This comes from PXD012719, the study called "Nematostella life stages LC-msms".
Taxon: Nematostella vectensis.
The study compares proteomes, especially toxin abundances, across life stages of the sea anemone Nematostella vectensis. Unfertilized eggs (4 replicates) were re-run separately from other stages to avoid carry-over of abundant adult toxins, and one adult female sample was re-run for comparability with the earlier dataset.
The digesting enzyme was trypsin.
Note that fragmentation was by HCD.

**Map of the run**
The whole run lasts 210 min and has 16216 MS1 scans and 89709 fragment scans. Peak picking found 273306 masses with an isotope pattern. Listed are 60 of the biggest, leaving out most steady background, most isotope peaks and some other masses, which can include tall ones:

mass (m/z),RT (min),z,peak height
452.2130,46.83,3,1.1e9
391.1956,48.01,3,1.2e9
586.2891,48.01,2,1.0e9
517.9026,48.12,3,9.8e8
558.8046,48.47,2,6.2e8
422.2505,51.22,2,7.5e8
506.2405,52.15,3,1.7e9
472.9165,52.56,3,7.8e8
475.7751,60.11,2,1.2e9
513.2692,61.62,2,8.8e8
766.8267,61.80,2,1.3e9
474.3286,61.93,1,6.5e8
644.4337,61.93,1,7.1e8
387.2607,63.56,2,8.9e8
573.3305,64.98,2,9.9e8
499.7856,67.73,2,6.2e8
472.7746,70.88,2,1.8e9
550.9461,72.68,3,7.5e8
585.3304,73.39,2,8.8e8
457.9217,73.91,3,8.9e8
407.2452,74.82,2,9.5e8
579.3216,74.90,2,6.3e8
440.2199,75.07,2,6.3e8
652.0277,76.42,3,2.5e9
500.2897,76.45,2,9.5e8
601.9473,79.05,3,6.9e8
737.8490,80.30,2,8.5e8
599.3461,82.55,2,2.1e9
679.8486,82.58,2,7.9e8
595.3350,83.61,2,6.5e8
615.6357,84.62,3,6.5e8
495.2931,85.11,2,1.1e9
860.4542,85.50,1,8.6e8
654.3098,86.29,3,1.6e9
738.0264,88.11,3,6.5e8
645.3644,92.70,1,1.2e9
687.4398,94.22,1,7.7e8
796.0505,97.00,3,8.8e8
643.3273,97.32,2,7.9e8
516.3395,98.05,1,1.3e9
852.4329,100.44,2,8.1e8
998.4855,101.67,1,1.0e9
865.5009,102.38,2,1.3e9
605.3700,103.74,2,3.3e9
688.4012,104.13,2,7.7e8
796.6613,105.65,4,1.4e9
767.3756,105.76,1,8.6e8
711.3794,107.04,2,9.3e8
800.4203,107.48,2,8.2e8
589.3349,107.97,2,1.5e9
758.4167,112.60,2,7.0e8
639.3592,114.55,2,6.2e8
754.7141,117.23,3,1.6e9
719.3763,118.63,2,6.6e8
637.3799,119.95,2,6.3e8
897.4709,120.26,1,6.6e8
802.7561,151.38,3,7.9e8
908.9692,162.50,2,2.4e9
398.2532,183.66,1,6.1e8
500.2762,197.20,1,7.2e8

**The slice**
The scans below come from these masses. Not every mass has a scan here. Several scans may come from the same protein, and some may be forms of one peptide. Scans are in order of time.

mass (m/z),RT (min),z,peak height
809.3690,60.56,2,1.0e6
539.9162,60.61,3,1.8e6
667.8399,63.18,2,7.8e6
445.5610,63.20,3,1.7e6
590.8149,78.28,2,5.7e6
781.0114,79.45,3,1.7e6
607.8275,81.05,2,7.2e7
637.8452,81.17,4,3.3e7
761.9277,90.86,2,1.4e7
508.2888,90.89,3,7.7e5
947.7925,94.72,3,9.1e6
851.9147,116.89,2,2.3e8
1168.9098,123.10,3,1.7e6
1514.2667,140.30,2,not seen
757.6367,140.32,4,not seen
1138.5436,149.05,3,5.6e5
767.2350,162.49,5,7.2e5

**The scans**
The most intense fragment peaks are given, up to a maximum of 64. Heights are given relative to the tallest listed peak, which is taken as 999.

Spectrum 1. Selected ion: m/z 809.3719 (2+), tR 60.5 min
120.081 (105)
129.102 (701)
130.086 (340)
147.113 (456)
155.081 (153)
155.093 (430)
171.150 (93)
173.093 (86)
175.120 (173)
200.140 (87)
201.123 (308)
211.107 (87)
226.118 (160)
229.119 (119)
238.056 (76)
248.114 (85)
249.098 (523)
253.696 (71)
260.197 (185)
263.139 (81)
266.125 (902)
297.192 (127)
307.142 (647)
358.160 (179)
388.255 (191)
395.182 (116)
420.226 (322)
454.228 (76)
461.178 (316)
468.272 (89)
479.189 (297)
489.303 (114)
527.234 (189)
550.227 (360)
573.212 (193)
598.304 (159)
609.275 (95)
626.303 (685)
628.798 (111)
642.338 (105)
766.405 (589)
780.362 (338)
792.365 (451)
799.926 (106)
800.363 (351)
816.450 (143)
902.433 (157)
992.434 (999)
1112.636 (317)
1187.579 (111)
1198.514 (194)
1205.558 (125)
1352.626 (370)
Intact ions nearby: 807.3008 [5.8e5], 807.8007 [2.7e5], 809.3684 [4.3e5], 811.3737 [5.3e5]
Annotated peaks: 120.081 is immonium F, 129.102 is y1-H2O, 130.086 is y1-NH3, 147.113 is y1, 201.123 is internal DI-CO, 229.119 is internal DI, 248.114 is b2-H2O, 249.098 is b2-NH3, 266.125 is b2, 307.142 is y2, 395.182 is b3-H2O, 420.226 is y3, 527.234 is b4, 573.212 is internal PDSASD, 609.275 is b5-NH3, 626.303 is b5, 780.362 is y7, 800.363 is precursor-H2O 2+, 992.434 is y9, 1198.514 is b11, 1205.558 is y11, 1352.626 is y12
Best candidate: HQFNVPDSASDIC[Carbamidomethyl]K
Match confidence: firm
Could also be: none

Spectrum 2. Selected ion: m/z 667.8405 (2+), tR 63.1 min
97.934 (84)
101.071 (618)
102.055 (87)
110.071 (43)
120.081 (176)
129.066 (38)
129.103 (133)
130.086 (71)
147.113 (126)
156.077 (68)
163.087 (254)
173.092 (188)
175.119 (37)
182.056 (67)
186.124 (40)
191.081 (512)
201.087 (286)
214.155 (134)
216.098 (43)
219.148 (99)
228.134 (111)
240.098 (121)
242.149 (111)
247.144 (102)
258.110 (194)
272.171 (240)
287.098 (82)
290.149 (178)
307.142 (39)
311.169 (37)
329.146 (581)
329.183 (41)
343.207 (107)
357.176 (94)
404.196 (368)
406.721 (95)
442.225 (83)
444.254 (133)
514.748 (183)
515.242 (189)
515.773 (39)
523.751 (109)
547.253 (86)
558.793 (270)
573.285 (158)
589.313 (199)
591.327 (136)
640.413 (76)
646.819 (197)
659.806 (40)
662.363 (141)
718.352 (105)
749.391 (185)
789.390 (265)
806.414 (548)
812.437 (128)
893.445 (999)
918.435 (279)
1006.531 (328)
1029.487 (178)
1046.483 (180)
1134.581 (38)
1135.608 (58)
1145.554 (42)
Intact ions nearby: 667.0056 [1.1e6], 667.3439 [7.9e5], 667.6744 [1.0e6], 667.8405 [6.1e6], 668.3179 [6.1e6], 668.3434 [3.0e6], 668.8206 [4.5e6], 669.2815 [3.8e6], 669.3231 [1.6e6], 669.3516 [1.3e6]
Annotated peaks: 101.071 is immonium Q, 102.055 is immonium E, 120.081 is immonium F, 173.092 is a2, 175.119 is y1, 201.087 is b2, 214.155 is internal QL-CO, 216.098 is internal GSA, 240.098 is internal EQ-H2O, 242.149 is internal QL, 258.110 is internal EQ, 272.171 is y2, 311.169 is internal QLS-H2O, 329.146 is b3, 329.183 is internal QLS, 343.207 is y3, 442.225 is b4, 444.254 is y4, 558.793 is y11-H2O 2+, 591.327 is y5, 662.363 is y6, 749.391 is y7, 789.390 is y8-NH3, 806.414 is y8, 893.445 is y9, 1006.531 is y10, 1046.483 is b11-NH3, 1134.581 is y11
Best candidate: AEQLSGSAFTAPR
Match confidence: firm
Could also be: none

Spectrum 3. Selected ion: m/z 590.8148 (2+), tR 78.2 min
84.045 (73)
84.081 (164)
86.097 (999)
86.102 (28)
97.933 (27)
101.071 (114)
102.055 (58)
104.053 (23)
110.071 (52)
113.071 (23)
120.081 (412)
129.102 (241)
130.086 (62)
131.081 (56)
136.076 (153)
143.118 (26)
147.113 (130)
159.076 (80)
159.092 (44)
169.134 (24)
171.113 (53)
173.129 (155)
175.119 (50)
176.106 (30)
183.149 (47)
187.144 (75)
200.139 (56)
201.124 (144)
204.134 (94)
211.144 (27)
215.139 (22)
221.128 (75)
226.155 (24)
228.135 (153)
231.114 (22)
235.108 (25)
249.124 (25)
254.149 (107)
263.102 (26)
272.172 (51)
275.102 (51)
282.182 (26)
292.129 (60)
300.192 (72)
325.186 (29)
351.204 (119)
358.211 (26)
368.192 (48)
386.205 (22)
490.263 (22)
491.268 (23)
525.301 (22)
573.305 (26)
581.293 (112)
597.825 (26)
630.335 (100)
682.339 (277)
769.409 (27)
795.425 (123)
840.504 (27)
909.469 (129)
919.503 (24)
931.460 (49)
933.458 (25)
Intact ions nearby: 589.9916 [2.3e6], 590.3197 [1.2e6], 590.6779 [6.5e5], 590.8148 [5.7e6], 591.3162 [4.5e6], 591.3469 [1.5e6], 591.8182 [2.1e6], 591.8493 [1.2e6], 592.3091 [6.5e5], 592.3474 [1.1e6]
Annotated peaks: 84.045 is immonium E-H2O, 84.081 is immonium K-NH3, 86.097 is immonium L/I, 102.055 is immonium E, 120.081 is immonium F, 129.102 is y1-H2O, 130.086 is y1-NH3, 131.081 is a2, 147.113 is y1, 159.076 is b2, 187.144 is internal TL-CO, 200.139 is internal LN-CO, 204.134 is y2, 215.139 is internal TL, 228.135 is internal LN, 254.149 is b3-H2O, 351.204 is y3, 358.211 is a4, 368.192 is b4-H2O, 386.205 is b4, 581.293 is y5, 682.339 is y6, 795.425 is y7, 909.469 is y8
Best candidate: GTLNITTEFGK
Match confidence: firm
Could also be: none

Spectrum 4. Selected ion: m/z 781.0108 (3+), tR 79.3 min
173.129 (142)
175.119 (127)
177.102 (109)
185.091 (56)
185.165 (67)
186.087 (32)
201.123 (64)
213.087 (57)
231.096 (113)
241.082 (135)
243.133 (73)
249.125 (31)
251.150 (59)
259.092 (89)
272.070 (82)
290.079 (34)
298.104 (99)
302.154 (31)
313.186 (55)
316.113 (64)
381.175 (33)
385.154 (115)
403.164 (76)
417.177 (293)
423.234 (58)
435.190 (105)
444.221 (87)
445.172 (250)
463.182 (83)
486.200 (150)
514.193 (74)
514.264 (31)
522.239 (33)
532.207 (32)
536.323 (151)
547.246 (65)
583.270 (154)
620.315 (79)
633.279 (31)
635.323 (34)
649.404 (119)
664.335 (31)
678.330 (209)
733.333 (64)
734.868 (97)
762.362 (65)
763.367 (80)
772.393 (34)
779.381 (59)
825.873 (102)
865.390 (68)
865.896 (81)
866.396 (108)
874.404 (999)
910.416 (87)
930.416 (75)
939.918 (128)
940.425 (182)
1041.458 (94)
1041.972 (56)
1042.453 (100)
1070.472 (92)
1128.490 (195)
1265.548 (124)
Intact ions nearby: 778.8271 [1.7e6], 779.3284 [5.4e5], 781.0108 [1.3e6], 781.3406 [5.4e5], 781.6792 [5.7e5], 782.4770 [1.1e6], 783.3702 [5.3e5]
Annotated peaks: 173.129 is internal SL-CO, 175.119 is y1, 185.091 is internal PD-CO, 186.087 is internal GGA, 201.123 is internal SL, 213.087 is internal PD, 231.096 is a2, 241.082 is b2-H2O, 251.150 is internal LH, 259.092 is b2, 298.104 is b3-H2O, 316.113 is b3, 444.221 is y4, 445.172 is b4-H2O, 463.182 is b4, 633.279 is y11 2+, 678.330 is y6, 733.333 is y13 2+, 762.362 is y7-NH3, 779.381 is y7, 825.873 is y16 2+, 865.390 is y17-H2O 2+, 865.896 is y17-NH3 2+, 866.396 is y17-NH3 2+ 13C, 874.404 is y17 2+, 910.416 is y8, 939.918 is y18 2+, 940.425 is y18 2+ 13C, 1041.458 is y9, 1041.972 is y20 2+, 1042.453 is y9 13C, 1128.490 is y10, 1265.548 is y11
Best candidate: EEGFMPGGASLHSMMTPHGPDR
Match confidence: firm
Could also be: none

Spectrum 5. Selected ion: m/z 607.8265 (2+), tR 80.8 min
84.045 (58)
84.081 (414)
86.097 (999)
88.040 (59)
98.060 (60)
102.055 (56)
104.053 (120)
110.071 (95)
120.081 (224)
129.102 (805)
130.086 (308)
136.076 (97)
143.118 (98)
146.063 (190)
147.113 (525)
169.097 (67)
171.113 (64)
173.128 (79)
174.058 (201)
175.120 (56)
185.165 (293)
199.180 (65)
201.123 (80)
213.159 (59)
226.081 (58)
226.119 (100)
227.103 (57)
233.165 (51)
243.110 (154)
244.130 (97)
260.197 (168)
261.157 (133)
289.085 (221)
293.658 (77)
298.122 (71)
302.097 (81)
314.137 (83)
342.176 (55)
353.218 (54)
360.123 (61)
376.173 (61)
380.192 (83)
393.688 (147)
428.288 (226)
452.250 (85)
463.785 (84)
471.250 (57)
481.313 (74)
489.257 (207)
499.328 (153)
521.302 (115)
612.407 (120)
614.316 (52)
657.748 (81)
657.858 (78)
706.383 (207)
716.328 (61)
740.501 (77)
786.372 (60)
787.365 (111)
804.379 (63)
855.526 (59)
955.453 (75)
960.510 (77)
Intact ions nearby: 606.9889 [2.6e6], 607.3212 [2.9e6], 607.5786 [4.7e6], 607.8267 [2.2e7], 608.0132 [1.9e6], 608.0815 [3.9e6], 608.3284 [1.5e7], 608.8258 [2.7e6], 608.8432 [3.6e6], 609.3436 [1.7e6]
Annotated peaks: 84.081 is immonium K-NH3, 86.097 is immonium L/I, 88.040 is immonium D, 104.053 is immonium M, 129.102 is y1-H2O, 130.086 is y1-NH3, 146.063 is a1, 147.113 is y1, 169.097 is internal AP, 174.058 is b1, 244.130 is internal DK, 260.197 is y2, 289.085 is b2, 302.097 is internal DAD, 353.218 is internal IAPA, 360.123 is b3, 428.288 is y4, 463.785 is y9 2+, 499.328 is y5, 521.302 is y10 2+, 612.407 is y6, 716.328 is b6, 740.501 is y7, 787.365 is b7, 855.526 is y8, 955.453 is b9
Best candidate: [Acetyl]-MDADKIAPALK
Match confidence: firm
Could also be: none

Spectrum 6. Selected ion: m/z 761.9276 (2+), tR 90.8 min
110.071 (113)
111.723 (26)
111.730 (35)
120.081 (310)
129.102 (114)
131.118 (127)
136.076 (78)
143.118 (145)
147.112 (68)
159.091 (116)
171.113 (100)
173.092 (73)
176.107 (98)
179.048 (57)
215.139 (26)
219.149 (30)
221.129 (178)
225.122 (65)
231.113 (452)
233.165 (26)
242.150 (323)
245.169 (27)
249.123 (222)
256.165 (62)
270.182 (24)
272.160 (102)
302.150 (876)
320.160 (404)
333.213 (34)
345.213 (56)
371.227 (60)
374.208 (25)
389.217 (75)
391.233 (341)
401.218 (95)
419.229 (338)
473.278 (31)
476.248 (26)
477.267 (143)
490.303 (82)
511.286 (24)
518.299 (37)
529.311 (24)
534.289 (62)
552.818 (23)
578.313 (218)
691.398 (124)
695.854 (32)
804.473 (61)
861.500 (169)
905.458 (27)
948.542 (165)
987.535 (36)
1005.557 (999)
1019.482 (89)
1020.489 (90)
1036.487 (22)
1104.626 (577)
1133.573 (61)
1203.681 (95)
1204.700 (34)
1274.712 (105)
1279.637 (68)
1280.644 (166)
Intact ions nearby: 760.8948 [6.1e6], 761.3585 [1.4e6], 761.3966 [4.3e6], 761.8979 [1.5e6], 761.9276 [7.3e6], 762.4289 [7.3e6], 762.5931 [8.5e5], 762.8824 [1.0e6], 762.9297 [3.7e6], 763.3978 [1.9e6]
Annotated peaks: 120.081 is immonium F, 129.102 is y1-H2O, 143.118 is internal AV-CO, 147.112 is y1, 171.113 is internal AV, 173.092 is internal TA, 215.139 is internal LT, 221.129 is a2, 231.113 is b2-H2O, 249.123 is b2, 256.165 is internal VVG, 270.182 is internal AVV, 272.160 is internal TAV, 302.150 is b3-H2O, 320.160 is b3, 333.213 is y3, 371.227 is internal TAVV, 391.233 is a4, 401.218 is b4-H2O, 419.229 is b4, 477.267 is y5, 490.303 is a5, 518.299 is b5, 552.818 is y12 2+, 578.313 is y6, 691.398 is y7, 861.500 is y9, 948.542 is y10, 1005.557 is y11, 1104.626 is y12
Best candidate: FTAVVGSGLLTGSSVK
Match confidence: firm
Could also be: none

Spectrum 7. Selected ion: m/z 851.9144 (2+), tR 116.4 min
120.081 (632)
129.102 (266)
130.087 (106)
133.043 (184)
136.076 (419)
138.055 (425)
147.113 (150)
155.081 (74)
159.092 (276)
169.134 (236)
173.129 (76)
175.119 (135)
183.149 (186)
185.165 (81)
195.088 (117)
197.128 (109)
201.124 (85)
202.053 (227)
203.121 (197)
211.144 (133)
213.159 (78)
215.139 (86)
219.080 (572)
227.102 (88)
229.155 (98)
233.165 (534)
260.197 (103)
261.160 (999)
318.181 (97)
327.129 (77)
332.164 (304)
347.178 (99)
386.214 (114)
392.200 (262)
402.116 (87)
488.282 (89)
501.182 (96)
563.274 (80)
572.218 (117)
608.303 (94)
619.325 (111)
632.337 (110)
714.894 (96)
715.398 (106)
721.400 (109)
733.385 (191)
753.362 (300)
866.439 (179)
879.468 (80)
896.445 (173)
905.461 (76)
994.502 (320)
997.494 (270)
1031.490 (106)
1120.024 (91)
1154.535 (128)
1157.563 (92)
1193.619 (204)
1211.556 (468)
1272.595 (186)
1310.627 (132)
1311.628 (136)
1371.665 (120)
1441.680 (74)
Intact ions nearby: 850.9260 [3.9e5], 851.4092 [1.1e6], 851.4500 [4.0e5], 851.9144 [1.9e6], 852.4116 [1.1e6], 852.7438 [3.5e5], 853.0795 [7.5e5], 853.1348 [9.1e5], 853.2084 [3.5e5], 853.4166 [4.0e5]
Annotated peaks: 120.081 is immonium F, 129.102 is y1-H2O, 130.087 is y1-NH3, 133.043 is immonium C(cam), 147.113 is y1, 233.165 is a2, 260.197 is y2, 261.160 is b2, 392.200 is b3, 753.362 is y6, 866.439 is y7, 994.502 is y9, 1154.535 is y10, 1211.556 is y11, 1310.627 is y12, 1311.628 is y12 13C
Best candidate: LFMVGC[Carbamidomethyl]GAIGC[Carbamidomethyl]EFLK as its M+1 isotope
Match confidence: firm
Could also be: none

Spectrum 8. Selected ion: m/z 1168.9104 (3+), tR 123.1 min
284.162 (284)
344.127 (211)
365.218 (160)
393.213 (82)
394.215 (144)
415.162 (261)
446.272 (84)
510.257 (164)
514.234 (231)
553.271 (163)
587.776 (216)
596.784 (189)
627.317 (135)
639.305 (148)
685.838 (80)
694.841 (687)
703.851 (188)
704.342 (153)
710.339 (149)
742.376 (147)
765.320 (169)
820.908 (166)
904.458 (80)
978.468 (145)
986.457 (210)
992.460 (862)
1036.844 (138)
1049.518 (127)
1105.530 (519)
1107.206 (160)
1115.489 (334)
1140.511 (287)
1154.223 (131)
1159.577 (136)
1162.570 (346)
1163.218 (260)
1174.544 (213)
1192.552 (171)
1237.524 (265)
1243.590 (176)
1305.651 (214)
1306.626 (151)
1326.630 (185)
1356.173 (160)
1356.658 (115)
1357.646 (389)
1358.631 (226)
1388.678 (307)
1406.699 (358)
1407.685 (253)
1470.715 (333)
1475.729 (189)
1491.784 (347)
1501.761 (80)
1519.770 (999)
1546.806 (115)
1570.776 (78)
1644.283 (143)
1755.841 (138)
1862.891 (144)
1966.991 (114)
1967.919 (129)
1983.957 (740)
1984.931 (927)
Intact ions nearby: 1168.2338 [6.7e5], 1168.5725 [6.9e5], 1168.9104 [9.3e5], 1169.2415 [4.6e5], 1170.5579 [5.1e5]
Annotated peaks: none
Best candidate: unassigned

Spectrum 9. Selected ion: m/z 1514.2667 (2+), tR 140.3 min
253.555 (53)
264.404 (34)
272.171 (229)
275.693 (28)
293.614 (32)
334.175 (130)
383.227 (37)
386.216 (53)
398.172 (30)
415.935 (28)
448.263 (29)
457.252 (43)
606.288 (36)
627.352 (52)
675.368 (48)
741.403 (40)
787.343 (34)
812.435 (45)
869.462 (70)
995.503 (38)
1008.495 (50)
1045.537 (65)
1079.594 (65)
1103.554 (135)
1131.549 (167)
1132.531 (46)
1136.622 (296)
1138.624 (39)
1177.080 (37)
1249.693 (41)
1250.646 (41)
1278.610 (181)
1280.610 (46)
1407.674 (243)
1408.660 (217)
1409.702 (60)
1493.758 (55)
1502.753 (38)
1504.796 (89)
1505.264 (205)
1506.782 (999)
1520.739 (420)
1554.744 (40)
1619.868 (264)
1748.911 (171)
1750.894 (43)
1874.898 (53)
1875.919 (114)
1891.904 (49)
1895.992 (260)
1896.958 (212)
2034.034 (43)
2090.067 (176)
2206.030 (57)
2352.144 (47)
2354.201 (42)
Annotated peaks: 272.171 is y2, 334.175 is b3, 386.216 is y3, 457.252 is y4, 627.352 is y6, 675.368 is b6, 741.403 is y7, 812.435 is y8, 869.462 is y9, 1008.495 is y19-NH3 2+, 1045.537 is y20 2+, 1079.594 is y11, 1103.554 is a10, 1131.549 is b10, 1136.622 is y12, 1249.693 is y13, 1278.610 is b11, 1407.674 is b12, 1502.753 is b13-H2O, 1505.264 is precursor-NH3 2+, 1506.782 is y15, 1520.739 is b13, 1619.868 is y16, 1748.911 is y17, 1895.992 is y18, 2090.067 is y20, 2352.144 is y22
Best candidate: GYILEVFDGHFELPC[Carbamidomethyl]LGPIGANGLANPR as its M+1 isotope
Match confidence: firm
Could also be: none

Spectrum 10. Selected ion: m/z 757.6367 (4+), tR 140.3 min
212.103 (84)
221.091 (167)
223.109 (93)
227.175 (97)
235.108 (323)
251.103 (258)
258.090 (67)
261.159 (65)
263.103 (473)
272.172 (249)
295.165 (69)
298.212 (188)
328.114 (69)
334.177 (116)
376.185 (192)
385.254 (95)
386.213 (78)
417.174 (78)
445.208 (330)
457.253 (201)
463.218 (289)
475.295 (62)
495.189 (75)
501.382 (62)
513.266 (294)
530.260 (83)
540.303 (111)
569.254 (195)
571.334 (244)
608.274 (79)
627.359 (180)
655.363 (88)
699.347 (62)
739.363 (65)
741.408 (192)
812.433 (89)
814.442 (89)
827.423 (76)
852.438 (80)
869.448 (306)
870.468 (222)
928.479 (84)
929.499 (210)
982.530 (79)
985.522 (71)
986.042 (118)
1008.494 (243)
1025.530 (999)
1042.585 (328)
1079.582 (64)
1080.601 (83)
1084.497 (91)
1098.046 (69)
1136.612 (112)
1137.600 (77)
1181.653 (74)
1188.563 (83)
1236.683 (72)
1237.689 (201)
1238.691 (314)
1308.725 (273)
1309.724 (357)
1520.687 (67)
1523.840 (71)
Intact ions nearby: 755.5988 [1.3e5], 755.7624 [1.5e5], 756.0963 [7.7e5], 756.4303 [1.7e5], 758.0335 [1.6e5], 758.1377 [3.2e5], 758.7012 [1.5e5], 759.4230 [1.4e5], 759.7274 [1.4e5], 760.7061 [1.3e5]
Annotated peaks: 221.091 is b2, 272.172 is y2, 334.177 is b3, 376.185 is internal EVF, 386.213 is y3, 457.253 is y4, 540.303 is y11 2+, 627.359 is y6, 741.408 is y7, 812.433 is y8, 852.438 is y9-NH3, 869.448 is y9, 982.530 is y10, 1008.494 is y19-NH3 2+, 1079.582 is y11, 1136.612 is y12
Best candidate: GYILEVFDGHFELPC[Carbamidomethyl]LGPIGANGLANPR as its M+1 isotope
Match confidence: good
Could also be: none

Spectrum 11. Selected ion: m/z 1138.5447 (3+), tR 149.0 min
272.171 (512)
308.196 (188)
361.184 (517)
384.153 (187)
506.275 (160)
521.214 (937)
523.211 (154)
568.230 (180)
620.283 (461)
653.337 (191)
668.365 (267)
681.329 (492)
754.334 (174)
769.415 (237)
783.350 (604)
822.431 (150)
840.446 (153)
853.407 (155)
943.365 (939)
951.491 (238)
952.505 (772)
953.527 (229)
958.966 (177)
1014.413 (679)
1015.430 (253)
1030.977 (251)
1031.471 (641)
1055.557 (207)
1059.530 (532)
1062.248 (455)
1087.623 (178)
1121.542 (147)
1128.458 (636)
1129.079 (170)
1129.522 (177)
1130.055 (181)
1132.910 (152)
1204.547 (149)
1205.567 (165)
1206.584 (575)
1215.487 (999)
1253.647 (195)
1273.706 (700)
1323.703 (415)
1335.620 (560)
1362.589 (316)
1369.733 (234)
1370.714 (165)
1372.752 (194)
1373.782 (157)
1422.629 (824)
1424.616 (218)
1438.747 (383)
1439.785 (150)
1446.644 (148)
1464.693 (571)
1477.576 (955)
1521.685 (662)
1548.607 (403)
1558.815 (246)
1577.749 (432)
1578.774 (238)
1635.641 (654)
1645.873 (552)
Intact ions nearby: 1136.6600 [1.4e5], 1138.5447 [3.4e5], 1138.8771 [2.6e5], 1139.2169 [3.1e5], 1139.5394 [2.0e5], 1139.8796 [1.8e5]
Annotated peaks: 361.184 is y3, 521.214 is y4, 620.283 is y5, 668.365 is b7, 769.415 is b8, 783.350 is y6, 822.431 is b9-H2O, 840.446 is b9, 943.365 is y7, 953.527 is b10, 1014.413 is y8, 1015.430 is y18-H2O 2+, 1128.458 is y9, 1215.487 is y10, 1477.576 is y12, 1548.607 is y13, 1635.641 is y14
Best candidate: GVEPTALTALTQAINGLQSADFSNAC[Carbamidomethyl]YVC[Carbamidomethyl]GER
Match confidence: good
Could also be: none

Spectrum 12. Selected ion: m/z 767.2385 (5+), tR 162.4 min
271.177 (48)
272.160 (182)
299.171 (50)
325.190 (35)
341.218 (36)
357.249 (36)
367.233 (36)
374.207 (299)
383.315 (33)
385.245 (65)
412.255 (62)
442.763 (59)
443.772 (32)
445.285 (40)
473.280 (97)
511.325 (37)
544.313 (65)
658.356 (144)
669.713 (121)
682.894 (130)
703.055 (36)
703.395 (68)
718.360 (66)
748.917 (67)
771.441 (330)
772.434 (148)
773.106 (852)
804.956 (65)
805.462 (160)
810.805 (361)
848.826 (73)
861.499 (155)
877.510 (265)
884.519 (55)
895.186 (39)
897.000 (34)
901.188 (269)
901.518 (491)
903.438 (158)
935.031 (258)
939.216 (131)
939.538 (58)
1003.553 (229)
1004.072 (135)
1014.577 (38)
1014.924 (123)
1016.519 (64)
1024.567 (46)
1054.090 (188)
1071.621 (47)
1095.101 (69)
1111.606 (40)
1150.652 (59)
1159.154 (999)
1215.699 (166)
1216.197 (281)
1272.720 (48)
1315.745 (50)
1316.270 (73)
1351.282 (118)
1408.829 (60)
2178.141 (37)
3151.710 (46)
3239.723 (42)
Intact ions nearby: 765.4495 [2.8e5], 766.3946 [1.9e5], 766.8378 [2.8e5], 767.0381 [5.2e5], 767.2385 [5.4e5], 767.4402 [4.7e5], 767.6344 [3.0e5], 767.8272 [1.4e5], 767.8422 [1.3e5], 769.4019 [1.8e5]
Annotated peaks: 272.160 is internal IAS, 299.171 is internal AGGL, 341.218 is internal LVAG, 374.207 is internal PYL, 385.245 is internal LIAS, 544.313 is internal PYLVA, 682.894 is y12 2+, 703.055 is y18 3+, 703.395 is y18 3+ 13C, 718.360 is b6, 773.106 is y20 3+, 804.956 is y14 2+, 805.462 is y14 2+ 13C, 810.805 is y21 3+, 861.499 is y15 2+, 877.510 is y23 3+, 901.188 is y24 3+, 901.518 is y24 3+ 13C, 903.438 is b9, 935.031 is y16 2+, 1003.553 is y17 2+, 1014.577 is y28 3+, 1016.519 is b10, 1054.090 is y18 2+, 1111.606 is b21 2+, 1150.652 is y10-H2O, 1159.154 is y20 2+, 1215.699 is y21 2+, 1216.197 is y21 2+ 13C, 1315.745 is y23 2+, 1351.282 is y24 2+
Best candidate: NMPYLVAGGLIASILPITHFLLMPVARPMLRPEAK as its M+2 isotope
Match confidence: good
Could also be: none

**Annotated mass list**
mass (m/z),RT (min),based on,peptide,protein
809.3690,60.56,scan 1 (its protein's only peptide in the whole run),HQFNVPDSASDIC[Carbamidomethyl]K,Uncharacterized protein (A7RUJ9) (rests on one peptide)
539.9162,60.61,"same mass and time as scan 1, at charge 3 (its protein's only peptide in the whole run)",HQFNVPDSASDIC[Carbamidomethyl]K,Uncharacterized protein (A7RUJ9) (rests on one peptide)
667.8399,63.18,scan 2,AEQLSGSAFTAPR,"Homogentisate 1,2-dioxygenase (A7RPG9)"
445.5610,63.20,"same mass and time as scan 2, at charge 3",AEQLSGSAFTAPR,"Homogentisate 1,2-dioxygenase (A7RPG9)"
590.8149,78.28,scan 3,GTLNITTEFGK,"Homogentisate 1,2-dioxygenase (A7RPG9)"
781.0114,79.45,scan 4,EEGFMPGGASLHSMMTPHGPDR,"Homogentisate 1,2-dioxygenase (A7RPG9)"
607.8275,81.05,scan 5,[Acetyl]-MDADKIAPALK,DUF1772-domain-containing protein (A7SRF8)
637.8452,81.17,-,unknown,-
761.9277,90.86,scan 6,FTAVVGSGLLTGSSVK,DUF1772-domain-containing protein (A7SRF8)
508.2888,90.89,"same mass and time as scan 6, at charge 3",FTAVVGSGLLTGSSVK,DUF1772-domain-containing protein (A7SRF8)
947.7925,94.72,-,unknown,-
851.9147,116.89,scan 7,LFMVGC[Carbamidomethyl]GAIGC[Carbamidomethyl]EFLK as its M+1 isotope,E1 ubiquitin-activating enzyme (A7SBV9)
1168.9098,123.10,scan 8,unknown,-
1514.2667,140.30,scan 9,GYILEVFDGHFELPC[Carbamidomethyl]LGPIGANGLANPR as its M+1 isotope,"Homogentisate 1,2-dioxygenase (A7RPG9)"
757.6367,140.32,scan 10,GYILEVFDGHFELPC[Carbamidomethyl]LGPIGANGLANPR as its M+1 isotope,"Homogentisate 1,2-dioxygenase (A7RPG9)"
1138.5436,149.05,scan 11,GVEPTALTALTQAINGLQSADFSNAC[Carbamidomethyl]YVC[Carbamidomethyl]GER,MYND-type domain-containing protein (A7RER7)
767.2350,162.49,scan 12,NMPYLVAGGLIASILPITHFLLMPVARPMLRPEAK as its M+2 isotope,DUF1772-domain-containing protein (A7SRF8)

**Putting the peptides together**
- Scans 2, 3, 4, 9 and 10: 4 peptides of Homogentisate 1,2-dioxygenase (NEMVEDRAFT_v1g239778, A7RPG9). These scans cover residues 39-51, 158-168, 195-222 and 350-371 of its 435 residues.
- Scans 5, 6 and 12: 3 peptides of DUF1772-domain-containing protein (NEMVEDRAFT_v1g246929, A7SRF8). These scans cover residues 1-27 and 81-115 of its 154 residues.